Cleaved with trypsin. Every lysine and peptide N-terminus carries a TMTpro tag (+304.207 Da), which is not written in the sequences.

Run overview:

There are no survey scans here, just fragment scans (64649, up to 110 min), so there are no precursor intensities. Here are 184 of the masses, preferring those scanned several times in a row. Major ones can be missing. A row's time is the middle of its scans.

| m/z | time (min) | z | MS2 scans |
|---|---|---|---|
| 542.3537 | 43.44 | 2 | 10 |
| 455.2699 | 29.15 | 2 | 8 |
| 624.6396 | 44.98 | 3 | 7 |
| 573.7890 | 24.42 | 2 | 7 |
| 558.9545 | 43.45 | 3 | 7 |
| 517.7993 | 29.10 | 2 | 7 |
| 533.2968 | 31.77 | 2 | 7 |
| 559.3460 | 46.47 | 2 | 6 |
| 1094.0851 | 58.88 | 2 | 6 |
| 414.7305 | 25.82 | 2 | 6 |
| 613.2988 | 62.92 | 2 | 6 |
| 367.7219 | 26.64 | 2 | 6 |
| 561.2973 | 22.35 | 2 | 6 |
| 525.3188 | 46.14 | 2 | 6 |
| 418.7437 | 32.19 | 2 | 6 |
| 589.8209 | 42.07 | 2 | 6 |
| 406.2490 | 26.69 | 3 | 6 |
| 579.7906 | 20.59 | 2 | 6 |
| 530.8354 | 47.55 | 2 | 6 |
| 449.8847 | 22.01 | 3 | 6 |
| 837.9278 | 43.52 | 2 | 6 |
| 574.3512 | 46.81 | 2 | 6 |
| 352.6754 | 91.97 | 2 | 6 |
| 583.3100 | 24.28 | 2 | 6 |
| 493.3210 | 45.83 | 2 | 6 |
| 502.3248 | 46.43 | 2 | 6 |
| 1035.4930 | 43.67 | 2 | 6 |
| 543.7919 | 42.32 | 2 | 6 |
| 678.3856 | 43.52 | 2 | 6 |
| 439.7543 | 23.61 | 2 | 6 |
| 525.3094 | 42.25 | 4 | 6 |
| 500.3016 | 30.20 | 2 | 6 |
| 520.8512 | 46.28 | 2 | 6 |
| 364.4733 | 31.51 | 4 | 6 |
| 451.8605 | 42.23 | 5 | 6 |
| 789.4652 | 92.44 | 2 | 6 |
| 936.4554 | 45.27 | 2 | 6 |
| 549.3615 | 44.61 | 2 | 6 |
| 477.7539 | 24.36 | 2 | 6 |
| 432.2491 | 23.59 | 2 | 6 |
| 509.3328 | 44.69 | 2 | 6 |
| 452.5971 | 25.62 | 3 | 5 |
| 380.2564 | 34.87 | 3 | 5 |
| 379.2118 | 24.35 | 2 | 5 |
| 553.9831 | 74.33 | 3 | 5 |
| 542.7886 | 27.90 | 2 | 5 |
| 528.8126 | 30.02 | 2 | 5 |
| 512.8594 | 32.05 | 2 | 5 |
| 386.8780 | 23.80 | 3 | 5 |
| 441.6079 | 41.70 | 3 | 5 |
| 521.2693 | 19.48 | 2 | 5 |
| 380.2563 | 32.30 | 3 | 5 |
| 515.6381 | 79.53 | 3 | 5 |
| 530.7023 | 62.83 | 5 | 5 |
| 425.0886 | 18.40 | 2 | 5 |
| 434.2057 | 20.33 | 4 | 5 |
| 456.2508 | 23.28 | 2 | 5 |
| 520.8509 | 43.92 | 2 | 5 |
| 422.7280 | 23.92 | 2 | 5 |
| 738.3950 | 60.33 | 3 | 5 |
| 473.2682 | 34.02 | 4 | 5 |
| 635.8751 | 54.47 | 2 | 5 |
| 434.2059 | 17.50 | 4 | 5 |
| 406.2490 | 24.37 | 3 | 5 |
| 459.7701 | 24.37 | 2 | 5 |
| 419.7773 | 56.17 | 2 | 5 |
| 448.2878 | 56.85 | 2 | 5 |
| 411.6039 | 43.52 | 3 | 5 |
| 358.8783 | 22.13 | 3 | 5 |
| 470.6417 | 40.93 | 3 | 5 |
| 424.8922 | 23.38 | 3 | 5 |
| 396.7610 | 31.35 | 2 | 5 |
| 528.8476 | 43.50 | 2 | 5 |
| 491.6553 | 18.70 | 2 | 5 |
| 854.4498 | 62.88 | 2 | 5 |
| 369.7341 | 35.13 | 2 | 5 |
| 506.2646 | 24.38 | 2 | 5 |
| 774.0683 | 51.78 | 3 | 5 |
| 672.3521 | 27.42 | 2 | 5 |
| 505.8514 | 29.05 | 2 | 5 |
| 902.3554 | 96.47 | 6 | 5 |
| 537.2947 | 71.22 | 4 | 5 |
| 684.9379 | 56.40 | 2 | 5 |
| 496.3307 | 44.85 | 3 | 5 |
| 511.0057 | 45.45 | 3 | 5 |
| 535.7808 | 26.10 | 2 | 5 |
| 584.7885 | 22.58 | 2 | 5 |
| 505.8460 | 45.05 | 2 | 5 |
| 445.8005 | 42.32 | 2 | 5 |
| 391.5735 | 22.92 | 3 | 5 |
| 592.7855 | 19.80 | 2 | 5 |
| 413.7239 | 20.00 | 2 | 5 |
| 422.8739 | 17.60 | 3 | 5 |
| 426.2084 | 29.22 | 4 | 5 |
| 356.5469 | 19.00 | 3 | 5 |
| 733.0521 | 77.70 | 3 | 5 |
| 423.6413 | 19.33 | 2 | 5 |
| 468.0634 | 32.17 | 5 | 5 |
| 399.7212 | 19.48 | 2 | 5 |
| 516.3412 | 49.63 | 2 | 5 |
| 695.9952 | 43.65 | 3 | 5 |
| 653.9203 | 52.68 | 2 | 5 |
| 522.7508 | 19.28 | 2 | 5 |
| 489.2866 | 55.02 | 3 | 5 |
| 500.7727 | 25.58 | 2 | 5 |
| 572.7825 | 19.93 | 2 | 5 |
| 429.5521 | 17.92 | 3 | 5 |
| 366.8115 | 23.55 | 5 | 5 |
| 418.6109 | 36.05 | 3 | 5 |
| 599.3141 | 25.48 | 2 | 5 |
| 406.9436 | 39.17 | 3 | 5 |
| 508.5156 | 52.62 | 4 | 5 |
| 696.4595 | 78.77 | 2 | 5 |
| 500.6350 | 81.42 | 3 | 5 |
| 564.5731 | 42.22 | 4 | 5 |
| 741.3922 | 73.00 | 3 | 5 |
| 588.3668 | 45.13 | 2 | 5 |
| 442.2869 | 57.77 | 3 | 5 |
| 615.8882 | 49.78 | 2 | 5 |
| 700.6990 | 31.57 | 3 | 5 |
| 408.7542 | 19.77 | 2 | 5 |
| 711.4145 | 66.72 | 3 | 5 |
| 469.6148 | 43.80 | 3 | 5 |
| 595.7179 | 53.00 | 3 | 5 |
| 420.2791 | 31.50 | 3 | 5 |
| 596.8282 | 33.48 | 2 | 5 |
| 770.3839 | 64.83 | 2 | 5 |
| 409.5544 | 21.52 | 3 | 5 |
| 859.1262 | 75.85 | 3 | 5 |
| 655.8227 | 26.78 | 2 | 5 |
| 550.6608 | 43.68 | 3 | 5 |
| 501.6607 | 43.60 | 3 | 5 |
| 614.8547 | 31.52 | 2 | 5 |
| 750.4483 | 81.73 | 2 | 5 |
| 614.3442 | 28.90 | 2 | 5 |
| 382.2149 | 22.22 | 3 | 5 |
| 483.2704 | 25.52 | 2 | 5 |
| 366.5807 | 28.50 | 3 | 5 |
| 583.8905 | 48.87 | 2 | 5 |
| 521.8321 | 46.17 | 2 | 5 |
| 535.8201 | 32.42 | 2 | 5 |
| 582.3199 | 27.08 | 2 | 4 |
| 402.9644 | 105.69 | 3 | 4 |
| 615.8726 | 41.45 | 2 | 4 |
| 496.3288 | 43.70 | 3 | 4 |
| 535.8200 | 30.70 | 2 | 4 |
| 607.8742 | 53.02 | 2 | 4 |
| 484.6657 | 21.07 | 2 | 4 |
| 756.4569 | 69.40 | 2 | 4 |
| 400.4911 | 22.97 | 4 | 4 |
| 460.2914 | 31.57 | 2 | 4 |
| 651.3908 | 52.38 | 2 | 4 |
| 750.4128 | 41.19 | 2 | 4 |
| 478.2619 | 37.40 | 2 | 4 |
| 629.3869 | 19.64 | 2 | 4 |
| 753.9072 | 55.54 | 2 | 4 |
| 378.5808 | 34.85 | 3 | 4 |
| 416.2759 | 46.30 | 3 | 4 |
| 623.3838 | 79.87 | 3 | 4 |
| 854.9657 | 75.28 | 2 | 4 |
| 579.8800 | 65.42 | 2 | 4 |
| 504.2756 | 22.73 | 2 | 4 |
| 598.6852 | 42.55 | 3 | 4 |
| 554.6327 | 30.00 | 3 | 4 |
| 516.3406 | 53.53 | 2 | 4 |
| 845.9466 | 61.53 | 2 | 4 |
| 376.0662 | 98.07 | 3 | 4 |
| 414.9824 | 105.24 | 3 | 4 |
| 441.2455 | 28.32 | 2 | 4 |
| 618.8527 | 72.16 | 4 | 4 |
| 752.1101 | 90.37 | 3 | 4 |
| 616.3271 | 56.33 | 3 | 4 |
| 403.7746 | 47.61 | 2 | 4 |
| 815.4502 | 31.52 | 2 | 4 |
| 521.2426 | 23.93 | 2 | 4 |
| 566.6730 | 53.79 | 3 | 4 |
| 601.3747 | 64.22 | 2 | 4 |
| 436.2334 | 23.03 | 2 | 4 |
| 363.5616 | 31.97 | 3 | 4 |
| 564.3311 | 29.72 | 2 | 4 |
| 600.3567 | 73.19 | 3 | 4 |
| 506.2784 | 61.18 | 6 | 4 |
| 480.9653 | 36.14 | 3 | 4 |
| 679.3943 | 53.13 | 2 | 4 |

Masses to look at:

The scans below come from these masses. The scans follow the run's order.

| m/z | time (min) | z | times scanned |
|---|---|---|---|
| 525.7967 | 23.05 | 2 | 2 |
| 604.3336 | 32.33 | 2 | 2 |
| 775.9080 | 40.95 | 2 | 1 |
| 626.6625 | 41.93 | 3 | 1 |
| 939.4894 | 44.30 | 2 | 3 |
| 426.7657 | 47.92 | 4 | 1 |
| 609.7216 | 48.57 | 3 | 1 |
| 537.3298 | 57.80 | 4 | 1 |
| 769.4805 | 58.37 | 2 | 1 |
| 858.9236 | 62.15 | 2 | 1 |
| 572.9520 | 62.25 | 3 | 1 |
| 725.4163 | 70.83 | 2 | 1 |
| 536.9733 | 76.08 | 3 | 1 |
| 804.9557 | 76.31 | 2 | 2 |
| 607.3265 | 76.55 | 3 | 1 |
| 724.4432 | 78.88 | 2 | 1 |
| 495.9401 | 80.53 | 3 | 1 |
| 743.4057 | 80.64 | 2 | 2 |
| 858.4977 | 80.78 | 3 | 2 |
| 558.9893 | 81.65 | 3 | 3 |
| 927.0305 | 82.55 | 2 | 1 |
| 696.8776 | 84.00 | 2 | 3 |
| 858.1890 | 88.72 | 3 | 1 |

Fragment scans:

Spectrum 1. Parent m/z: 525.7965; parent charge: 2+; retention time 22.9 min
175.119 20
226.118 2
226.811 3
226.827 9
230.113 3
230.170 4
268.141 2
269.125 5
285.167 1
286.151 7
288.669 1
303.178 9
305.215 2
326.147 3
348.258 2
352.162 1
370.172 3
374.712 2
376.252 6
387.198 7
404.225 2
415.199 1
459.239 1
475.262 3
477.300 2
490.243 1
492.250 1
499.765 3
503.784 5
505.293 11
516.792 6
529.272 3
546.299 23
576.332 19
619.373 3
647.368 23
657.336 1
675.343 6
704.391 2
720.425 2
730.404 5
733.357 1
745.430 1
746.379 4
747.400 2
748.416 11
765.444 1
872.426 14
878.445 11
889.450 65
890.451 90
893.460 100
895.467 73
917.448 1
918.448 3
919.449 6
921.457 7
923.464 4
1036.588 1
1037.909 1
Suggested sequence: AEAATQR, firm
Marked peaks:
175.119 20 y1
226.118 2 ?
226.811 3 ?
226.827 9 ?
230.113 3 ?
230.170 4 ?
268.141 2 ?
269.125 5 ?
285.167 1 y2-H2O
286.151 7 y2-NH3
288.669 1 ?
303.178 9 y2
305.215 2 cleaved tag
326.147 3 ?
348.258 2 a1
352.162 1 ?
370.172 3 ?
374.712 2 ?
376.252 6 b1
387.198 7 y3-NH3
404.225 2 y3
415.199 1 ?
459.239 1 ?
475.262 3 y4
477.300 2 a2
490.243 1 ?
492.250 1 ?
499.765 3 ?
503.784 5 ?
505.293 11 b2
516.792 6 prec-H2O++
529.272 3 y5-NH3
546.299 23 y5
576.332 19 b3
619.373 3 a4
647.368 23 b4
657.336 1 y6-H2O
675.343 6 y6
704.391 2 ?
720.425 2 a5
730.404 5 b5-H2O
733.357 1 ?
745.430 1 ?
746.379 4 ?
747.400 2 ?
748.416 11 b5
765.444 1 ?
872.426 14 ?
878.445 11 ?
889.450 65 ?
890.451 90 ?
893.460 100 ?
895.467 73 ?
917.448 1 ?
918.448 3 ?
919.449 6 ?
921.457 7 ?
923.464 4 ?
1036.588 1 ?
1037.909 1 ?

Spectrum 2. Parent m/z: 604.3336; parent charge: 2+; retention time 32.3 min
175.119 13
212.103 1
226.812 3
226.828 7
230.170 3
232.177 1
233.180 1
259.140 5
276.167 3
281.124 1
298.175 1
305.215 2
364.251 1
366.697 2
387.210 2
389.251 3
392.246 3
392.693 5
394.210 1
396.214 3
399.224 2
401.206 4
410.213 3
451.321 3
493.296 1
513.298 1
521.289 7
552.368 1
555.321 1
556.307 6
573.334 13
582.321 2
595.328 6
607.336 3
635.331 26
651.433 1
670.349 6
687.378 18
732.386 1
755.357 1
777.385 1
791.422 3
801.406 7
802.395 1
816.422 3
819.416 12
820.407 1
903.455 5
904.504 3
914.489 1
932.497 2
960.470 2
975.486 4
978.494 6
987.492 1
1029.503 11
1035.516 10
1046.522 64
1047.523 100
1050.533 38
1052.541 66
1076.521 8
Suggested sequence: SENPSITR, firm
Marked peaks:
175.119 13 y1
212.103 1 ?
226.812 3 ?
226.828 7 ?
230.170 3 ?
232.177 1 ?
233.180 1 ?
259.140 5 y2-NH3
276.167 3 y2
281.124 1 ?
298.175 1 int PSI
305.215 2 cleaved tag
364.251 1 a1
366.697 2 ?
387.210 2 ?
389.251 3 y3
392.246 3 b1
392.693 5 ?
394.210 1 ?
396.214 3 ?
399.224 2 int PSIT
401.206 4 ?
410.213 3 ?
451.321 3 ?
493.296 1 a2
513.298 1 ?
521.289 7 b2
552.368 1 ?
555.321 1 y5-H2O
556.307 6 y5-NH3
573.334 13 y5
582.321 2 ?
595.328 6 prec-H2O++
607.336 3 a3
635.331 26 b3
651.433 1 ?
670.349 6 y6-NH3
687.378 18 y6
732.386 1 b4
755.357 1 ?
777.385 1 ?
791.422 3 a5
801.406 7 b5-H2O
802.395 1 b5-NH3
816.422 3 y7
819.416 12 b5
820.407 1 ?
903.455 5 ?
904.504 3 a6
914.489 1 b6-H2O
932.497 2 b6
960.470 2 ?
975.486 4 ?
978.494 6 ?
987.492 1 ?
1029.503 11 ?
1035.516 10 ?
1046.522 64 ?
1047.523 100 ?
1050.533 38 ?
1052.541 66 ?
1076.521 8 ?

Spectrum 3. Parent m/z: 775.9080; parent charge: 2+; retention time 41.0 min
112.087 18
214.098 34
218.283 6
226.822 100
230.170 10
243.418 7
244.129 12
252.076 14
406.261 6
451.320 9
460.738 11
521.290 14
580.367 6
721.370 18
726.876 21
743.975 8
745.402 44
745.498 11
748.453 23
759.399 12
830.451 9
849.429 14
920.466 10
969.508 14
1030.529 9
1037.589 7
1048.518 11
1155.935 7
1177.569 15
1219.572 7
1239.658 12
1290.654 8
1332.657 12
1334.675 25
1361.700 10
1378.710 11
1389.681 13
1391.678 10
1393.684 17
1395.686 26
Suggested sequence: ESAEAGEREIR, fair
Marked peaks:
112.087 18 immonium R-NH3
214.098 34 ?
218.283 6 ?
226.822 100 ?
230.170 10 ?
243.418 7 ?
244.129 12 ?
252.076 14 ?
406.261 6 a1
451.320 9 ?
460.738 11 ?
521.290 14 b2
580.367 6 ?
721.370 18 b4
726.876 21 ?
743.975 8 ?
745.402 44 ?
745.498 11 ?
748.453 23 ?
759.399 12 ?
830.451 9 y7
849.429 14 b6
920.466 10 ?
969.508 14 ?
1030.529 9 y9
1037.589 7 ?
1048.518 11 ?
1155.935 7 ?
1177.569 15 ?
1219.572 7 ?
1239.658 12 ?
1290.654 8 ?
1332.657 12 ?
1334.675 25 ?
1361.700 10 ?
1378.710 11 ?
1389.681 13 ?
1391.678 10 ?
1393.684 17 ?
1395.686 26 ?

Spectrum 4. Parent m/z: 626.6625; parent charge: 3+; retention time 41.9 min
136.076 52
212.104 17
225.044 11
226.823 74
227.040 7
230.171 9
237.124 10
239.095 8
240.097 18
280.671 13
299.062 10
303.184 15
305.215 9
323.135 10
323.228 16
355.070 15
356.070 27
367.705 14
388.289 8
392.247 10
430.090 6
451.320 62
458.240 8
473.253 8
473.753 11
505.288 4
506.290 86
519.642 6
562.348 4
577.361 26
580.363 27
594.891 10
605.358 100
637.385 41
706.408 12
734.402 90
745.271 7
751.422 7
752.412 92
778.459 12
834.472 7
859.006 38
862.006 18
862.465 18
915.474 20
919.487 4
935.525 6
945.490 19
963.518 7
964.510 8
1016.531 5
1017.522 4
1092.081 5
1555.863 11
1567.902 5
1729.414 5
Suggested sequence: SNVEQTYDGEK, firm
Marked peaks:
136.076 52 immonium Y
212.104 17 ?
225.044 11 ?
226.823 74 ?
227.040 7 ?
230.171 9 ?
237.124 10 ?
239.095 8 ?
240.097 18 ?
280.671 13 ?
299.062 10 ?
303.184 15 ?
305.215 9 cleaved tag
323.135 10 ?
323.228 16 ?
355.070 15 ?
356.070 27 ?
367.705 14 y4-H2O++
388.289 8 ?
392.247 10 b1
430.090 6 ?
451.320 62 y1
458.240 8 y5++
473.253 8 ?
473.753 11 ?
505.288 4 ?
506.290 86 b2
519.642 6 ?
562.348 4 y2-H2O
577.361 26 a3
580.363 27 y2
594.891 10 ?
605.358 100 b3
637.385 41 y3
706.408 12 a4
734.402 90 b4
745.271 7 ?
751.422 7 ?
752.412 92 y4
778.459 12 ?
834.472 7 ?
859.006 38 ?
862.006 18 ?
862.465 18 b5
915.474 20 y5
919.487 4 ?
935.525 6 ?
945.490 19 b6-H2O
963.518 7 ?
964.510 8 ?
1016.531 5 y6
1017.522 4 ?
1092.081 5 ?
1555.863 11 ?
1567.902 5 ?
1729.414 5 ?

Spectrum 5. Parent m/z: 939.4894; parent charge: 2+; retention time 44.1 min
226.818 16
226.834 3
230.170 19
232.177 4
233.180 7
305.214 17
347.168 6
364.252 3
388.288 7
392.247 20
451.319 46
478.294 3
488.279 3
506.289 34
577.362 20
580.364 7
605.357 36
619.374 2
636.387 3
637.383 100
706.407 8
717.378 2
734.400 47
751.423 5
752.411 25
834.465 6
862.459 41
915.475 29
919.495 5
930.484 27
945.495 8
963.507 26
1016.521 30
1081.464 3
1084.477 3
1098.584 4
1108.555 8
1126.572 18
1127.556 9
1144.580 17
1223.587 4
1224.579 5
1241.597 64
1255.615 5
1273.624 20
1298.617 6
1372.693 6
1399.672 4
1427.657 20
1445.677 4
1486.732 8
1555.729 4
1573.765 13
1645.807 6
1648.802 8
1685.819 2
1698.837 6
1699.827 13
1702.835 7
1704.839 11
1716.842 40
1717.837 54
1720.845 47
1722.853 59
The same neutral mass as scan 4, at another charge, but 2 min later. Recurring here: scan 4's b4, b5, y1, y2, y3, y4, y5 and y6.
Suggested sequence: SNVEQTYDGEK, firm
Marked peaks:
226.818 16 ?
226.834 3 ?
230.170 19 ?
232.177 4 ?
233.180 7 ?
305.214 17 cleaved tag
347.168 6 ?
364.252 3 a1
388.288 7 ?
392.247 20 b1
451.319 46 y1
478.294 3 a2
488.279 3 b2-H2O
506.289 34 b2
577.362 20 a3
580.364 7 y2
605.357 36 b3
619.374 2 y3-H2O
636.387 3 ?
637.383 100 y3
706.407 8 a4
717.378 2 b4-NH3
734.400 47 b4
751.423 5 ?
752.411 25 y4
834.465 6 a5
862.459 41 b5
915.475 29 y5
919.495 5 ?
930.484 27 prec-H2O++
945.495 8 b6-H2O
963.507 26 b6
1016.521 30 y6
1081.464 3 ?
1084.477 3 ?
1098.584 4 ?
1108.555 8 b7-H2O
1126.572 18 b7
1127.556 9 y7-NH3
1144.580 17 y7
1223.587 4 b8-H2O
1224.579 5 b8-NH3
1241.597 64 b8
1255.615 5 y8-H2O
1273.624 20 y8
1298.617 6 b9
1372.693 6 y9
1399.672 4 a10
1427.657 20 b10
1445.677 4 ?
1486.732 8 y10
1555.729 4 ?
1573.765 13 ?
1645.807 6 ?
1648.802 8 ?
1685.819 2 ?
1698.837 6 ?
1699.827 13 ?
1702.835 7 ?
1704.839 11 ?
1716.842 40 ?
1717.837 54 ?
1720.845 47 ?
1722.853 59 ?

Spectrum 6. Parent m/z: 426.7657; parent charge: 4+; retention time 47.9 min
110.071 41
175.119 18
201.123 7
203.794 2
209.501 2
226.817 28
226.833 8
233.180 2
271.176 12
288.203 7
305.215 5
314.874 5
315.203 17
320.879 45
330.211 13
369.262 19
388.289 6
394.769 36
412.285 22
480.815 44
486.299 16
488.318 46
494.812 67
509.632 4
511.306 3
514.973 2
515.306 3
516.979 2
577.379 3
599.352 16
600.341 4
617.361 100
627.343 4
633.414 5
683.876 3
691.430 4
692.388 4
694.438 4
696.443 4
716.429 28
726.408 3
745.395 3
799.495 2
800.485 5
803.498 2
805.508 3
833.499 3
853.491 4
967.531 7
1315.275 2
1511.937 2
Suggested sequence: KNHVESLLR, firm
Marked peaks:
110.071 41 immonium H
175.119 18 y1
201.123 7 int SL
203.794 2 ?
209.501 2 ?
226.817 28 ?
226.833 8 ?
233.180 2 ?
271.176 12 y2-NH3
288.203 7 y2
305.215 5 cleaved tag
314.874 5 ?
315.203 17 ?
320.879 45 ?
330.211 13 b3+++
369.262 19 b1++
388.289 6 ?
394.769 36 ?
412.285 22 ?
480.815 44 ?
486.299 16 b3-NH3++
488.318 46 y4
494.812 67 b3++
509.632 4 ?
511.306 3 ?
514.973 2 ?
515.306 3 ?
516.979 2 ?
577.379 3 ?
599.352 16 y5-H2O
600.341 4 ?
617.361 100 y5
627.343 4 ?
633.414 5 ?
683.876 3 ?
691.430 4 ?
692.388 4 ?
694.438 4 ?
696.443 4 ?
716.429 28 y6
726.408 3 ?
745.395 3 ?
799.495 2 ?
800.485 5 ?
803.498 2 ?
805.508 3 ?
833.499 3 ?
853.491 4 y7
967.531 7 y8
1315.275 2 ?
1511.937 2 ?

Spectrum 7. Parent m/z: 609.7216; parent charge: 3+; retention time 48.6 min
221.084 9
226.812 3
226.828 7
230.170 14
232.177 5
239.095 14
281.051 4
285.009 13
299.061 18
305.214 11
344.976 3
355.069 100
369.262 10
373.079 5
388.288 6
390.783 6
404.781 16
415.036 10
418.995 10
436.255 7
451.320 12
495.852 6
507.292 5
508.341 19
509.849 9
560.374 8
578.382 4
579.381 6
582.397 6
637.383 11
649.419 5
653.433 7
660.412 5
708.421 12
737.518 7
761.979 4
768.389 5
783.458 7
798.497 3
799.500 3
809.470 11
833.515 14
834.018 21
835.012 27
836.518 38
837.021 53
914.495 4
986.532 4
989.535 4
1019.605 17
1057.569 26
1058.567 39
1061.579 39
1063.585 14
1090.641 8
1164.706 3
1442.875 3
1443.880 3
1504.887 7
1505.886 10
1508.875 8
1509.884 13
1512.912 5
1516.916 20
Suggested sequence: KAPLTAEGK, firm
Marked peaks:
221.084 9 ?
226.812 3 ?
226.828 7 ?
230.170 14 ?
232.177 5 ?
239.095 14 ?
281.051 4 ?
285.009 13 ?
299.061 18 ?
305.214 11 cleaved tag
344.976 3 ?
355.069 100 ?
369.262 10 b1++
373.079 5 ?
388.288 6 ?
390.783 6 ?
404.781 16 b2++
415.036 10 ?
418.995 10 ?
436.255 7 ?
451.320 12 y1
495.852 6 ?
507.292 5 ?
508.341 19 y2
509.849 9 b4++
560.374 8 b5++
578.382 4 ?
579.381 6 ?
582.397 6 ?
637.383 11 y3
649.419 5 ?
653.433 7 ?
660.412 5 b7++
708.421 12 y4
737.518 7 b1
761.979 4 ?
768.389 5 ?
783.458 7 ?
798.497 3 ?
799.500 3 ?
809.470 11 y5
833.515 14 ?
834.018 21 ?
835.012 27 ?
836.518 38 ?
837.021 53 ?
914.495 4 ?
986.532 4 ?
989.535 4 ?
1019.605 17 y7
1057.569 26 ?
1058.567 39 ?
1061.579 39 ?
1063.585 14 ?
1090.641 8 y8
1164.706 3 ?
1442.875 3 ?
1443.880 3 ?
1504.887 7 ?
1505.886 10 ?
1508.875 8 ?
1509.884 13 ?
1512.912 5 ?
1516.916 20 ?

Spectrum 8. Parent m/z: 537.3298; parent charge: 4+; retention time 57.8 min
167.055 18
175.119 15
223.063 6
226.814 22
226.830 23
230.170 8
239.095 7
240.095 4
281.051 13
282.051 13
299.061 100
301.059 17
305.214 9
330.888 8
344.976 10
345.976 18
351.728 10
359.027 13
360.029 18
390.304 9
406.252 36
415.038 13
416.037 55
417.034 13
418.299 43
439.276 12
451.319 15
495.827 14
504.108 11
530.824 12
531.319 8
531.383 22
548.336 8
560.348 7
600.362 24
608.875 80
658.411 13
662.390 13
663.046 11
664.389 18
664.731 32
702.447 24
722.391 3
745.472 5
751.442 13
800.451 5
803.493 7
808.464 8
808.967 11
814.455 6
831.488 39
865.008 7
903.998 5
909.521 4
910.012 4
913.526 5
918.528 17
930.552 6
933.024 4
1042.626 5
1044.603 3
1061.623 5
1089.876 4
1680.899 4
Suggested sequence: IINGEVPEGLKGRR, firm
Marked peaks:
167.055 18 ?
175.119 15 y1
223.063 6 ?
226.814 22 ?
226.830 23 ?
230.170 8 ?
239.095 7 ?
240.095 4 ?
281.051 13 ?
282.051 13 ?
299.061 100 ?
301.059 17 ?
305.214 9 cleaved tag
330.888 8 y6+++
344.976 10 ?
345.976 18 ?
351.728 10 ?
359.027 13 ?
360.029 18 ?
390.304 9 a1
406.252 36 y8+++
415.038 13 ?
416.037 55 ?
417.034 13 ?
418.299 43 b1
439.276 12 y9+++
451.319 15 ?
495.827 14 y6++
504.108 11 ?
530.824 12 ?
531.319 8 ?
531.383 22 b2
548.336 8 ?
560.348 7 y7++
600.362 24 y8-NH3++
608.875 80 y8++
658.411 13 y9++
662.390 13 ?
663.046 11 ?
664.389 18 ?
664.731 32 ?
702.447 24 b4
722.391 3 ?
745.472 5 ?
751.442 13 y11++
800.451 5 ?
803.493 7 a5
808.464 8 y12++
808.967 11 y12++ 13C
814.455 6 b5-NH3
831.488 39 b5
865.008 7 y13++
903.998 5 ?
909.521 4 ?
910.012 4 ?
913.526 5 b6-NH3
918.528 17 ?
930.552 6 b6
933.024 4 ?
1042.626 5 ?
1044.603 3 ?
1061.623 5 ?
1089.876 4 ?
1680.899 4 ?

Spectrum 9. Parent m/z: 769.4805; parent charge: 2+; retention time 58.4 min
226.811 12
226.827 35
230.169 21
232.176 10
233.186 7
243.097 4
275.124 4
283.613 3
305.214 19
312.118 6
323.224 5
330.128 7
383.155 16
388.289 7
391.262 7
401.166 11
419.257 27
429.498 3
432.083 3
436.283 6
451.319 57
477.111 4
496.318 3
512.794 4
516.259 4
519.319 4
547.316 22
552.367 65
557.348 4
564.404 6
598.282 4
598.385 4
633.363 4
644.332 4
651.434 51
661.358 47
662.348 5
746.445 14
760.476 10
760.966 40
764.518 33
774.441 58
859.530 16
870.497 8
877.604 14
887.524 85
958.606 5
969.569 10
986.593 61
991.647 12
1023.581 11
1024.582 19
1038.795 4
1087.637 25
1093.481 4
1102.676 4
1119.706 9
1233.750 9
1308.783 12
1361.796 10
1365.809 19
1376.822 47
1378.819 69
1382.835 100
Suggested sequence: NQNLLVTK, firm
Marked peaks:
226.811 12 ?
226.827 35 ?
230.169 21 ?
232.176 10 ?
233.186 7 ?
243.097 4 ?
275.124 4 ?
283.613 3 ?
305.214 19 cleaved tag
312.118 6 ?
323.224 5 ?
330.128 7 ?
383.155 16 ?
388.289 7 ?
391.262 7 a1
401.166 11 ?
419.257 27 b1
429.498 3 ?
432.083 3 ?
436.283 6 ?
451.319 57 y1
477.111 4 ?
496.318 3 ?
512.794 4 ?
516.259 4 ?
519.319 4 a2
547.316 22 b2
552.367 65 y2
557.348 4 ?
564.404 6 ?
598.282 4 ?
598.385 4 ?
633.363 4 a3
644.332 4 b3-NH3
651.434 51 y3
661.358 47 b3
662.348 5 ?
746.445 14 a4
760.476 10 prec-H2O++
760.966 40 prec-NH3++
764.518 33 y4
774.441 58 b4
859.530 16 a5
870.497 8 b5-NH3
877.604 14 y5
887.524 85 b5
958.606 5 ?
969.569 10 b6-NH3
986.593 61 b6
991.647 12 y6
1023.581 11 ?
1024.582 19 ?
1038.795 4 ?
1087.637 25 b7
1093.481 4 ?
1102.676 4 y7-NH3
1119.706 9 y7
1233.750 9 ?
1308.783 12 ?
1361.796 10 ?
1365.809 19 ?
1376.822 47 ?
1378.819 69 ?
1382.835 100 ?

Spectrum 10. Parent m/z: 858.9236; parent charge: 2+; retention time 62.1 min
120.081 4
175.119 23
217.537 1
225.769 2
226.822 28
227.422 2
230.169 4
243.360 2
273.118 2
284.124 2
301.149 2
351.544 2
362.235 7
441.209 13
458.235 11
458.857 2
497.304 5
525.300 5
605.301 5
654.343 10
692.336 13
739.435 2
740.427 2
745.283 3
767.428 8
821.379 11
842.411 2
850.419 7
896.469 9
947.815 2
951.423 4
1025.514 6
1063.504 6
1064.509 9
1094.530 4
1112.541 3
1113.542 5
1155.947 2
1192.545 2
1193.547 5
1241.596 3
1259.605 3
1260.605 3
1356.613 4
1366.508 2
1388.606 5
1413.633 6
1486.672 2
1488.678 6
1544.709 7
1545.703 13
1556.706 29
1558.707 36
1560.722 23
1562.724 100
Suggested sequence: GYELEESFPADR, firm
Marked peaks:
120.081 4 immonium F
175.119 23 y1
217.537 1 ?
225.769 2 ?
226.822 28 ?
227.422 2 ?
230.169 4 ?
243.360 2 ?
273.118 2 y2-NH3
284.124 2 int PAD
301.149 2 ?
351.544 2 ?
362.235 7 b1
441.209 13 y4-NH3
458.235 11 y4
458.857 2 ?
497.304 5 a2
525.300 5 b2
605.301 5 y5
654.343 10 b3
692.336 13 y6
739.435 2 a4
740.427 2 ?
745.283 3 ?
767.428 8 b4
821.379 11 y7
842.411 2 ?
850.419 7 ?
896.469 9 b5
947.815 2 ?
951.423 4 ?
1025.514 6 b6
1063.504 6 y9
1064.509 9 ?
1094.530 4 b7-H2O
1112.541 3 b7
1113.542 5 ?
1155.947 2 ?
1192.545 2 y10
1193.547 5 ?
1241.596 3 b8-H2O
1259.605 3 b8
1260.605 3 b8 13C
1356.613 4 ?
1366.508 2 ?
1388.606 5 ?
1413.633 6 ?
1486.672 2 ?
1488.678 6 ?
1544.709 7 ?
1545.703 13 ?
1556.706 29 ?
1558.707 36 ?
1560.722 23 ?
1562.724 100 ?

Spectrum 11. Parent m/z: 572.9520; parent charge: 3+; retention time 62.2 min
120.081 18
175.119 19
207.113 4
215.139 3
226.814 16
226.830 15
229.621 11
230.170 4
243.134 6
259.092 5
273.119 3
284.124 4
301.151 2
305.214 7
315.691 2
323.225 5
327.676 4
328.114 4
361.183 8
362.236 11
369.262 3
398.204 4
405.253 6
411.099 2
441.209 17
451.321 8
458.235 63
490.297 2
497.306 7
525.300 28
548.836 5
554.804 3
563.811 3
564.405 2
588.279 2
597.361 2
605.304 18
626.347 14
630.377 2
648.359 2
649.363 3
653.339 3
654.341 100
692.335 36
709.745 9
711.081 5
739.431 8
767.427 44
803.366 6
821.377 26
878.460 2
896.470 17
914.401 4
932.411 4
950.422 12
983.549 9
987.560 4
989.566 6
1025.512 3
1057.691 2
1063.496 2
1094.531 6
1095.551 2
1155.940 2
The same neutral mass as scan 10, at another charge and at about the same time. Recurring here: that scan's b5, b6, y1, y4, y5, y6, y7 and y9.
Suggested sequence: GYELEESFPADR, firm
Marked peaks:
120.081 18 immonium F
175.119 19 y1
207.113 4 ?
215.139 3 int EL-CO
226.814 16 ?
226.830 15 ?
229.621 11 y4++
230.170 4 ?
243.134 6 int EL
259.092 5 int EE
273.119 3 y2-NH3
284.124 4 int PAD
301.151 2 ?
305.214 7 cleaved tag
315.691 2 ?
323.225 5 ?
327.676 4 ?
328.114 4 ?
361.183 8 y3
362.236 11 b1
369.262 3 ?
398.204 4 ?
405.253 6 ?
411.099 2 ?
441.209 17 y4-NH3
451.321 8 ?
458.235 63 y4
490.297 2 ?
497.306 7 a2
525.300 28 b2
548.836 5 ?
554.804 3 ?
563.811 3 ?
564.405 2 ?
588.279 2 y5-NH3
597.361 2 ?
605.304 18 y5
626.347 14 a3
630.377 2 ?
648.359 2 ?
649.363 3 ?
653.339 3 ?
654.341 100 b3
692.335 36 y6
709.745 9 ?
711.081 5 ?
739.431 8 a4
767.427 44 b4
803.366 6 y7-H2O
821.377 26 y7
878.460 2 b5-H2O
896.470 17 b5
914.401 4 ?
932.411 4 y8-H2O
950.422 12 y8
983.549 9 ?
987.560 4 ?
989.566 6 ?
1025.512 3 b6
1057.691 2 ?
1063.496 2 y9
1094.531 6 b7-H2O
1095.551 2 ?
1155.940 2 ?

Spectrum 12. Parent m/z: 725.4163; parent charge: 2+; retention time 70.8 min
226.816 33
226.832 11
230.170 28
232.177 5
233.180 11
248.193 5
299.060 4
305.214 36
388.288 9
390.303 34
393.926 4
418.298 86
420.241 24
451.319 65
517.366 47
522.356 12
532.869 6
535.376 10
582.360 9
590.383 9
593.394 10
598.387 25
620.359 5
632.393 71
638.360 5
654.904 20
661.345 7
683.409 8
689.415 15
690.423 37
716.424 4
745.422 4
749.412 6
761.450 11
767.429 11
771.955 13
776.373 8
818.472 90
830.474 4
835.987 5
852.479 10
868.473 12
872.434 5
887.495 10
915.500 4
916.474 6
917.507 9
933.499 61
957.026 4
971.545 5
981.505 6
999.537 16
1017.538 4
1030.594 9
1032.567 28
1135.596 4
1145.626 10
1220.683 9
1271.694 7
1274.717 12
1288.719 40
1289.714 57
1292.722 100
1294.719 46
Suggested sequence: DLSFTMK, good
Marked peaks:
226.816 33 ?
226.832 11 ?
230.170 28 ?
232.177 5 ?
233.180 11 ?
248.193 5 ?
299.060 4 ?
305.214 36 cleaved tag
388.288 9 ?
390.303 34 ?
393.926 4 ?
418.298 86 ?
420.241 24 b1
451.319 65 y1
517.366 47 ?
522.356 12 ?
532.869 6 ?
535.376 10 ?
582.360 9 y2
590.383 9 ?
593.394 10 ?
598.387 25 ?
620.359 5 b3
632.393 71 ?
638.360 5 ?
654.904 20 ?
661.345 7 ?
683.409 8 y3
689.415 15 ?
690.423 37 ?
716.424 4 ?
745.422 4 ?
749.412 6 b4-H2O
761.450 11 ?
767.429 11 b4
771.955 13 ?
776.373 8 ?
818.472 90 ?
830.474 4 y4
835.987 5 ?
852.479 10 ?
868.473 12 b5
872.434 5 ?
887.495 10 ?
915.500 4 ?
916.474 6 ?
917.507 9 y5
933.499 61 ?
957.026 4 ?
971.545 5 ?
981.505 6 b6-H2O
999.537 16 ?
1017.538 4 ?
1030.594 9 y6
1032.567 28 ?
1135.596 4 ?
1145.626 10 ?
1220.683 9 ?
1271.694 7 ?
1274.717 12 ?
1288.719 40 ?
1289.714 57 ?
1292.722 100 ?
1294.719 46 ?

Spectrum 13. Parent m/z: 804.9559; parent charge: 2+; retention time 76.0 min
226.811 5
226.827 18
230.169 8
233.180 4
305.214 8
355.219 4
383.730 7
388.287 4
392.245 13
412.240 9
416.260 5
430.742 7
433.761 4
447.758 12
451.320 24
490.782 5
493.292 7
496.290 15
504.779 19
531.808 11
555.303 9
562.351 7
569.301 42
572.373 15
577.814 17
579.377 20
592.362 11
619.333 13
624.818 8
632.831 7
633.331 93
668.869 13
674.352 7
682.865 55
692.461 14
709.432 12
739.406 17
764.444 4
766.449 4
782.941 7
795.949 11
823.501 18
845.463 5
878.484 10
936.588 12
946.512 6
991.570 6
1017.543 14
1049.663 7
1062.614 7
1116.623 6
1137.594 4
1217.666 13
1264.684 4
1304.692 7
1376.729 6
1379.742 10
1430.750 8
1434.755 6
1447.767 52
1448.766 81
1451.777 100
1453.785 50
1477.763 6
Suggested sequence: STVATNLAMALGR, good
Marked peaks:
226.811 5 ?
226.827 18 ?
230.169 8 ?
233.180 4 ?
305.214 8 cleaved tag
355.219 4 ?
383.730 7 ?
388.287 4 ?
392.245 13 b1
412.240 9 ?
416.260 5 y4
430.742 7 ?
433.761 4 ?
447.758 12 ?
451.320 24 ?
490.782 5 ?
493.292 7 b2
496.290 15 ?
504.779 19 ?
531.808 11 ?
555.303 9 ?
562.351 7 ?
569.301 42 ?
572.373 15 ?
577.814 17 ?
579.377 20 ?
592.362 11 b3
619.333 13 ?
624.818 8 ?
632.831 7 ?
633.331 93 ?
668.869 13 ?
674.352 7 ?
682.865 55 ?
692.461 14 ?
709.432 12 ?
739.406 17 ?
764.444 4 b5
766.449 4 ?
782.941 7 ?
795.949 11 prec-H2O++
823.501 18 ?
845.463 5 y8
878.484 10 b6
936.588 12 ?
946.512 6 y9
991.570 6 b7
1017.543 14 y10
1049.663 7 ?
1062.614 7 b8
1116.623 6 y11
1137.594 4 ?
1217.666 13 y12
1264.684 4 b10
1304.692 7 ?
1376.729 6 ?
1379.742 10 ?
1430.750 8 ?
1434.755 6 ?
1447.767 52 ?
1448.766 81 ?
1451.777 100 ?
1453.785 50 ?
1477.763 6 ?

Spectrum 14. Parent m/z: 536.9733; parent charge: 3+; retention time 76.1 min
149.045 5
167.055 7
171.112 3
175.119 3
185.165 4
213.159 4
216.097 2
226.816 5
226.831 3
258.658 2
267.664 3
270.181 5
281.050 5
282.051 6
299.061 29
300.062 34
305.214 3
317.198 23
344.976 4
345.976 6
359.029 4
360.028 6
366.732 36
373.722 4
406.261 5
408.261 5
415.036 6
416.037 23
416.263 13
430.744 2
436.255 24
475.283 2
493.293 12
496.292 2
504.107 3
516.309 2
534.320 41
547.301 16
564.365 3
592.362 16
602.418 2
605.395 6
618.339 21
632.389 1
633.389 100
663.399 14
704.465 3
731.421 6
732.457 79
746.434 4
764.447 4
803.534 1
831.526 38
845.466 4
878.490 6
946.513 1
Same neutral mass as scan 13, in a different charge state and at about the same time. Shared peaks include that scan's b2, b3, b5, b6, y4, y8 and y9.
Suggested sequence: STVATNLAMALGR, firm
Marked peaks:
149.045 5 ?
167.055 7 ?
171.112 3 ?
175.119 3 y1
185.165 4 ?
213.159 4 ?
216.097 2 ?
226.816 5 ?
226.831 3 ?
258.658 2 ?
267.664 3 ?
270.181 5 ?
281.050 5 ?
282.051 6 ?
299.061 29 ?
300.062 34 ?
305.214 3 cleaved tag
317.198 23 ?
344.976 4 ?
345.976 6 ?
359.029 4 ?
360.028 6 ?
366.732 36 ?
373.722 4 ?
406.261 5 ?
408.261 5 ?
415.036 6 ?
416.037 23 ?
416.263 13 y4
430.744 2 ?
436.255 24 ?
475.283 2 b2-H2O
493.293 12 b2
496.292 2 ?
504.107 3 ?
516.309 2 ?
534.320 41 ?
547.301 16 y5
564.365 3 a3
592.362 16 b3
602.418 2 ?
605.395 6 ?
618.339 21 y6
632.389 1 ?
633.389 100 ?
663.399 14 b4
704.465 3 ?
731.421 6 y7
732.457 79 ?
746.434 4 b5-H2O
764.447 4 b5
803.534 1 ?
831.526 38 ?
845.466 4 y8
878.490 6 b6
946.513 1 y9

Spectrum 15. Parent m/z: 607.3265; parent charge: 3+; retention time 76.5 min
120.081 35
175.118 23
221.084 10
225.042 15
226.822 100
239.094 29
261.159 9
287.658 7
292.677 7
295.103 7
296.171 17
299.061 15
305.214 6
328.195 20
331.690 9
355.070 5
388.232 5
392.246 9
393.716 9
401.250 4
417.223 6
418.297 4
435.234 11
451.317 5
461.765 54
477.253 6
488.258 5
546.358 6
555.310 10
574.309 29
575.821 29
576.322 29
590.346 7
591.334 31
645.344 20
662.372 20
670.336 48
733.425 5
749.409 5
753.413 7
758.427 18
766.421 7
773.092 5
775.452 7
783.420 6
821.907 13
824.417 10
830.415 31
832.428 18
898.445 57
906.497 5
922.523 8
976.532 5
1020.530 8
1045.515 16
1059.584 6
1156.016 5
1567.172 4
Suggested sequence: SYDLDFLAPYRR, firm
Marked peaks:
120.081 35 immonium F
175.118 23 y1
221.084 10 ?
225.042 15 ?
226.822 100 ?
239.094 29 ?
261.159 9 int FL
287.658 7 y4-NH3++
292.677 7 ?
295.103 7 ?
296.171 17 y4++
299.061 15 ?
305.214 6 cleaved tag
328.195 20 ?
331.690 9 y5++
355.070 5 ?
388.232 5 y6++
392.246 9 b1
393.716 9 ?
401.250 4 ?
417.223 6 int PYR
418.297 4 ?
435.234 11 ?
451.317 5 ?
461.765 54 y7++
477.253 6 y3-NH3
488.258 5 int APYR
546.358 6 ?
555.310 10 b2
574.309 29 y4-NH3
575.821 29 y9++
576.322 29 y9++ 13C
590.346 7 ?
591.334 31 y4
645.344 20 y5-NH3
662.372 20 y5
670.336 48 b3
733.425 5 ?
749.409 5 ?
753.413 7 ?
758.427 18 y6-NH3
766.421 7 ?
773.092 5 ?
775.452 7 y6
783.420 6 b4
821.907 13 ?
824.417 10 ?
830.415 31 ?
832.428 18 ?
898.445 57 b5
906.497 5 ?
922.523 8 y7
976.532 5 ?
1020.530 8 y8-NH3
1045.515 16 b6
1059.584 6 ?
1156.016 5 ?
1567.172 4 ?

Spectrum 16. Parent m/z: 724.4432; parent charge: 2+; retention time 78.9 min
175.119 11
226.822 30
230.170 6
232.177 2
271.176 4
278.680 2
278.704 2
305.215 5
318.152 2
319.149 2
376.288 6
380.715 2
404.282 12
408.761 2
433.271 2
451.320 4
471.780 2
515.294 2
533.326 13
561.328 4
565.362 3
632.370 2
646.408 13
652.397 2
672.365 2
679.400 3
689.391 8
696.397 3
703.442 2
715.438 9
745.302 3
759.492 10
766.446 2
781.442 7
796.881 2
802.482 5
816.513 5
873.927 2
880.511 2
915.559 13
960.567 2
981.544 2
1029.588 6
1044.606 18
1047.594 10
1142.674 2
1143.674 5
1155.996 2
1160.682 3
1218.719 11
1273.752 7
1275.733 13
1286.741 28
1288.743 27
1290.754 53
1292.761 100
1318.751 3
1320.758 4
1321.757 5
Suggested sequence: VQ[Deamidated]LLGSGSILR, firm
Marked peaks:
175.119 11 y1
226.822 30 ?
230.170 6 ?
232.177 2 ?
271.176 4 y2-NH3
278.680 2 ?
278.704 2 ?
305.215 5 cleaved tag
318.152 2 ?
319.149 2 ?
376.288 6 a1
380.715 2 ?
404.282 12 b1
408.761 2 ?
433.271 2 ?
451.320 4 ?
471.780 2 ?
515.294 2 ?
533.326 13 b2
561.328 4 ?
565.362 3 ?
632.370 2 y6
646.408 13 b3
652.397 2 ?
672.365 2 y7-NH3
679.400 3 ?
689.391 8 y7
696.397 3 ?
703.442 2 ?
715.438 9 prec-H2O++
745.302 3 ?
759.492 10 b4
766.446 2 ?
781.442 7 ?
796.881 2 ?
802.482 5 y8
816.513 5 b5
873.927 2 ?
880.511 2 ?
915.559 13 y9
960.567 2 b7
981.544 2 ?
1029.588 6 b8-H2O
1044.606 18 y10
1047.594 10 b8
1142.674 2 b9-H2O
1143.674 5 ?
1155.996 2 ?
1160.682 3 b9
1218.719 11 ?
1273.752 7 ?
1275.733 13 ?
1286.741 28 ?
1288.743 27 ?
1290.754 53 ?
1292.761 100 ?
1318.751 3 ?
1320.758 4 ?
1321.757 5 ?

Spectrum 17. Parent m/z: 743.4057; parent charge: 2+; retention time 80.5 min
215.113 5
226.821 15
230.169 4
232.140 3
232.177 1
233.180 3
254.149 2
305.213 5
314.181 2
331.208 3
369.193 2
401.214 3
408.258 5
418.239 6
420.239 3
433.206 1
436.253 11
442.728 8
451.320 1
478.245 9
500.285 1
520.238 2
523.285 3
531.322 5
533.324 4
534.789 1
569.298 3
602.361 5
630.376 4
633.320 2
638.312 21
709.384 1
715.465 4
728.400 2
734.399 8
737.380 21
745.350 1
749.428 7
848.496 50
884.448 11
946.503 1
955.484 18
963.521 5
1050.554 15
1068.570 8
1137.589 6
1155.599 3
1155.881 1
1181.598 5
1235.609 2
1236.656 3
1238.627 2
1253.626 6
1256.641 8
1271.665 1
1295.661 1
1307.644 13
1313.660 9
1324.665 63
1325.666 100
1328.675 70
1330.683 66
Suggested sequence: MSDVFALSVGR, firm
Marked peaks:
215.113 5 y2-NH3
226.821 15 ?
230.169 4 ?
232.140 3 y2
232.177 1 ?
233.180 3 ?
254.149 2 ?
305.213 5 cleaved tag
314.181 2 y3-NH3
331.208 3 y3
369.193 2 ?
401.214 3 y4-NH3
408.258 5 a1
418.239 6 y4
420.239 3 ?
433.206 1 int DVFA
436.253 11 b1
442.728 8 ?
451.320 1 ?
478.245 9 ?
500.285 1 ?
520.238 2 ?
523.285 3 b2
531.322 5 y5
533.324 4 ?
534.789 1 ?
569.298 3 ?
602.361 5 y6
630.376 4 ?
633.320 2 ?
638.312 21 b3
709.384 1 a4
715.465 4 ?
728.400 2 ?
734.399 8 prec-H2O++
737.380 21 b4
745.350 1 ?
749.428 7 y7
848.496 50 y8
884.448 11 b5
946.503 1 y9-NH3
955.484 18 b6
963.521 5 y9
1050.554 15 y10
1068.570 8 b7
1137.589 6 b8-H2O
1155.599 3 b8
1155.881 1 ?
1181.598 5 ?
1235.609 2 ?
1236.656 3 b9-H2O
1238.627 2 ?
1253.626 6 ?
1256.641 8 ?
1271.665 1 ?
1295.661 1 ?
1307.644 13 ?
1313.660 9 ?
1324.665 63 ?
1325.666 100 ?
1328.675 70 ?
1330.683 66 ?

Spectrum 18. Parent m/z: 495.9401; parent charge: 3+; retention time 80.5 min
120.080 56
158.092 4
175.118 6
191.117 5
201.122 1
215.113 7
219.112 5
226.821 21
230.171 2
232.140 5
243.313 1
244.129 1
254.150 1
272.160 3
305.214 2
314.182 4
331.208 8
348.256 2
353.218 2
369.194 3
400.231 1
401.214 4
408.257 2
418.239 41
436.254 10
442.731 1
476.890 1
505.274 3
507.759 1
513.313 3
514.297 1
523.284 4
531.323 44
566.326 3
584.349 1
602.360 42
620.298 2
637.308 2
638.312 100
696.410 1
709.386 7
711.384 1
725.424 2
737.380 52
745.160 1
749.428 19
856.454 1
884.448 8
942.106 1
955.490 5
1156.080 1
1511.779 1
Same neutral mass as scan 17, in a different charge state and at about the same time. The peaks in common include scan 17's b5, b6, y2, y3, y4, y5, y6 and y7.
Suggested sequence: MSDVFALSVGR, firm
Marked peaks:
120.080 56 immonium F
158.092 4 y1-NH3
175.118 6 y1
191.117 5 int FA-CO
201.122 1 int LS
215.113 7 y2-NH3
219.112 5 int FA
226.821 21 ?
230.171 2 ?
232.140 5 y2
243.313 1 ?
244.129 1 int SVG
254.150 1 int ALS-H2O
272.160 3 int ALS
305.214 2 cleaved tag
314.182 4 y3-NH3
331.208 8 y3
348.256 2 ?
353.218 2 ?
369.194 3 ?
400.231 1 y4-H2O
401.214 4 y4-NH3
408.257 2 a1
418.239 41 y4
436.254 10 b1
442.731 1 ?
476.890 1 ?
505.274 3 b2-H2O
507.759 1 ?
513.313 3 y5-H2O
514.297 1 y5-NH3
523.284 4 b2
531.323 44 y5
566.326 3 ?
584.349 1 y6-H2O
602.360 42 y6
620.298 2 b3-H2O
637.308 2 ?
638.312 100 b3
696.410 1 ?
709.386 7 a4
711.384 1 ?
725.424 2 ?
737.380 52 b4
745.160 1 ?
749.428 19 y7
856.454 1 a5
884.448 8 b5
942.106 1 ?
955.490 5 b6
1156.080 1 ?
1511.779 1 ?

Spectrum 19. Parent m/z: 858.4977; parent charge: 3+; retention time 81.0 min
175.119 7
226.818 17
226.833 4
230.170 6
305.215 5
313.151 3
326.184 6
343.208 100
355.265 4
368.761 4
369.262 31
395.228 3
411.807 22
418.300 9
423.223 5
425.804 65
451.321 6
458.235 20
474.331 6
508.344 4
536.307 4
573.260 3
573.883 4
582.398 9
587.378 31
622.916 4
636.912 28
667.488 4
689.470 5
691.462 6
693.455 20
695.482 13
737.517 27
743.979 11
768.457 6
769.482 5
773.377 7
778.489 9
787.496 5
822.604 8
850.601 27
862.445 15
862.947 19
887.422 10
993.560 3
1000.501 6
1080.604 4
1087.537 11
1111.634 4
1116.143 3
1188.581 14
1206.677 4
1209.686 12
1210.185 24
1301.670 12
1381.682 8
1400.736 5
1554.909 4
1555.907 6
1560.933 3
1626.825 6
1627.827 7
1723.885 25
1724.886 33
Suggested sequence: KIPPEVLTSLNSIDDPAR, firm
Marked peaks:
175.119 7 y1
226.818 17 ?
226.833 4 ?
230.170 6 ?
305.215 5 cleaved tag
313.151 3 ?
326.184 6 y3-NH3
343.208 100 y3
355.265 4 ?
368.761 4 ?
369.262 31 b1++
395.228 3 ?
411.807 22 ?
418.300 9 ?
423.223 5 int PPEV
425.804 65 b2++
451.321 6 ?
458.235 20 y4
474.331 6 b3++
508.344 4 ?
536.307 4 int PPEVL
573.260 3 y5
573.883 4 ?
582.398 9 ?
587.378 31 b5++
622.916 4 ?
636.912 28 b6++
667.488 4 ?
689.470 5 ?
691.462 6 ?
693.455 20 b7++
695.482 13 ?
737.517 27 b1
743.979 11 b8++
768.457 6 ?
769.482 5 ?
773.377 7 y7
778.489 9 b9-H2O++
787.496 5 b9++
822.604 8 a2
850.601 27 b2
862.445 15 y16++
862.947 19 y16++ 13C
887.422 10 y8
993.560 3 ?
1000.501 6 y9
1080.604 4 ?
1087.537 11 y10
1111.634 4 ?
1116.143 3 b15++
1188.581 14 y11
1206.677 4 ?
1209.686 12 ?
1210.185 24 ?
1301.670 12 y12
1381.682 8 ?
1400.736 5 y13
1554.909 4 ?
1555.907 6 ?
1560.933 3 ?
1626.825 6 y15
1627.827 7 y15 13C
1723.885 25 y16
1724.886 33 y16 13C

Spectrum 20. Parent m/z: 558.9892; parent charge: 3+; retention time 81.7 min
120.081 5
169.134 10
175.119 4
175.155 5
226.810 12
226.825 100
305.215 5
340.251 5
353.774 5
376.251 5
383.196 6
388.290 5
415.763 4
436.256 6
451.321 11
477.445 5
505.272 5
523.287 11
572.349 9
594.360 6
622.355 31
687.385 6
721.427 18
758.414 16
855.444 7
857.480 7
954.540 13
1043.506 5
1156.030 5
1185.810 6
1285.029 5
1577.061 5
Suggested sequence: MSVVPVADVLQGR, firm
Marked peaks:
120.081 5 ?
169.134 10 ?
175.119 4 y1
175.155 5 ?
226.810 12 ?
226.825 100 ?
305.215 5 cleaved tag
340.251 5 ?
353.774 5 ?
376.251 5 ?
383.196 6 int PVAD
388.290 5 ?
415.763 4 ?
436.256 6 b1
451.321 11 ?
477.445 5 ?
505.272 5 b2-H2O
523.287 11 b2
572.349 9 y5
594.360 6 a3
622.355 31 b3
687.385 6 y6
721.427 18 b4
758.414 16 y7
855.444 7 ?
857.480 7 y8
954.540 13 y9
1043.506 5 ?
1156.030 5 ?
1185.810 6 ?
1285.029 5 ?
1577.061 5 ?

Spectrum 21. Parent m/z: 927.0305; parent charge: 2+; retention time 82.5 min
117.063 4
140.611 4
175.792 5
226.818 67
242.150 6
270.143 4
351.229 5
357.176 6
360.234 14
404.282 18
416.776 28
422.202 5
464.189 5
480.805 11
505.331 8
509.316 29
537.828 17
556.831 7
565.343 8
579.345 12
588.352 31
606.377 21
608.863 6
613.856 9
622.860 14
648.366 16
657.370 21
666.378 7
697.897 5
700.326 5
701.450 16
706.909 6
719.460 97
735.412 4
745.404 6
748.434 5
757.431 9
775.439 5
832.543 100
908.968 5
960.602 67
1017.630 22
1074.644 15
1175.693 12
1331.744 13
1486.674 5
Suggested sequence: VTTIIQGGTSSVTALT, firm
Marked peaks:
117.063 4 ?
140.611 4 ?
175.792 5 ?
226.818 67 ?
242.150 6 int IQ
270.143 4 ?
351.229 5 ?
357.176 6 ?
360.234 14 ?
404.282 18 b1
416.776 28 ?
422.202 5 ?
464.189 5 ?
480.805 11 ?
505.331 8 b2
509.316 29 ?
537.828 17 ?
556.831 7 ?
565.343 8 ?
579.345 12 ?
588.352 31 ?
606.377 21 b3
608.863 6 ?
613.856 9 ?
622.860 14 ?
648.366 16 ?
657.370 21 ?
666.378 7 ?
697.897 5 ?
700.326 5 ?
701.450 16 b4-H2O
706.909 6 ?
719.460 97 b4
735.412 4 ?
745.404 6 ?
748.434 5 ?
757.431 9 ?
775.439 5 ?
832.543 100 b5
908.968 5 ?
960.602 67 b6
1017.630 22 b7
1074.644 15 b8
1175.693 12 b9
1331.744 13 b11-H2O
1486.674 5 ?

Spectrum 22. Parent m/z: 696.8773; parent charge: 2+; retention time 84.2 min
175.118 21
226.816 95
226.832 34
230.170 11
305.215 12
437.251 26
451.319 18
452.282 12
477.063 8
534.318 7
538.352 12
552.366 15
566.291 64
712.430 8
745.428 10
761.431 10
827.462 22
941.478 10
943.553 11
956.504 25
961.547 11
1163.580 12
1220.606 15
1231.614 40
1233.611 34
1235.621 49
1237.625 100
Suggested sequence: FLFDEYVR, firm
Marked peaks:
175.118 21 y1
226.816 95 ?
226.832 34 ?
230.170 11 ?
305.215 12 cleaved tag
437.251 26 y3
451.319 18 ?
452.282 12 b1
477.063 8 ?
534.318 7 ?
538.352 12 ?
552.366 15 ?
566.291 64 y4
712.430 8 b3
745.428 10 ?
761.431 10 ?
827.462 22 b4
941.478 10 y7
943.553 11 ?
956.504 25 b5
961.547 11 ?
1163.580 12 ?
1220.606 15 ?
1231.614 40 ?
1233.611 34 ?
1235.621 49 ?
1237.625 100 ?

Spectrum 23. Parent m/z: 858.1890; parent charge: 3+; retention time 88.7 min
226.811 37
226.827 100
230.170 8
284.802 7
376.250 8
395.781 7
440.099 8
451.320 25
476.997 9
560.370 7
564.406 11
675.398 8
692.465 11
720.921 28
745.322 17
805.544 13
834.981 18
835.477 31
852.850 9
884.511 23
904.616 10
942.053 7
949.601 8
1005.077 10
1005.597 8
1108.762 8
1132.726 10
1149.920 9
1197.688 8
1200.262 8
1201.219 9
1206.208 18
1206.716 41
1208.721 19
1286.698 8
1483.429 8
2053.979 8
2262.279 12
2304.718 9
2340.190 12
Suggested sequence: ALADFAKDVEVLQIK, firm
Marked peaks:
226.811 37 ?
226.827 100 ?
230.170 8 ?
284.802 7 ?
376.250 8 b1
395.781 7 ?
440.099 8 ?
451.320 25 y1
476.997 9 ?
560.370 7 b3
564.406 11 y2
675.398 8 b4
692.465 11 y3
720.921 28 b8++
745.322 17 ?
805.544 13 y4
834.981 18 b10++
835.477 31 b10++ 13C
852.850 9 ?
884.511 23 b11++
904.616 10 y5
942.053 7 ?
949.601 8 y11++
1005.077 10 b13++
1005.597 8 ?
1108.762 8 ?
1132.726 10 y7
1149.920 9 ?
1197.688 8 ?
1200.262 8 ?
1201.219 9 ?
1206.208 18 ?
1206.716 41 ?
1208.721 19 ?
1286.698 8 ?
1483.429 8 ?
2053.979 8 ?
2262.279 12 ?
2304.718 9 ?
2340.190 12 ?

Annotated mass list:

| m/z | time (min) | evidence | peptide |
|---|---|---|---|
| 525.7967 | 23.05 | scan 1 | AEAATQR |
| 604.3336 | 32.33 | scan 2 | SENPSITR |
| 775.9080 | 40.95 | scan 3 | ESAEAGEREIR (uncertain) |
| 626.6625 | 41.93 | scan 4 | SNVEQTYDGEK |
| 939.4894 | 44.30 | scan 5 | SNVEQTYDGEK |
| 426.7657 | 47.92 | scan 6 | KNHVESLLR |
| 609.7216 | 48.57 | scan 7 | KAPLTAEGK |
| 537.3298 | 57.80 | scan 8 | IINGEVPEGLKGRR |
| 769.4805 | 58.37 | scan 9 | NQNLLVTK |
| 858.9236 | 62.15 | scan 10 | GYELEESFPADR |
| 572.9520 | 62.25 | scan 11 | GYELEESFPADR |
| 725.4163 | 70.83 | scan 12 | DLSFTMK |
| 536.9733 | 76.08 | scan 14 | STVATNLAMALGR |
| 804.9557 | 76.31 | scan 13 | STVATNLAMALGR |
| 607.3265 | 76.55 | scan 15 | SYDLDFLAPYRR |
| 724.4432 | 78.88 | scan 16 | VQ[Deamidated]LLGSGSILR |
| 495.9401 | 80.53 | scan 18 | MSDVFALSVGR |
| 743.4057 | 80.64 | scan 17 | MSDVFALSVGR |
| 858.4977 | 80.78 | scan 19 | KIPPEVLTSLNSIDDPAR |
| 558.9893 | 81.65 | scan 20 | MSVVPVADVLQGR |
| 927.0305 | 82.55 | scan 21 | VTTIIQGGTSSVTALT |
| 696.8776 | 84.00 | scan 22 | FLFDEYVR |
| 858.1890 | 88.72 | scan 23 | ALADFAKDVEVLQIK |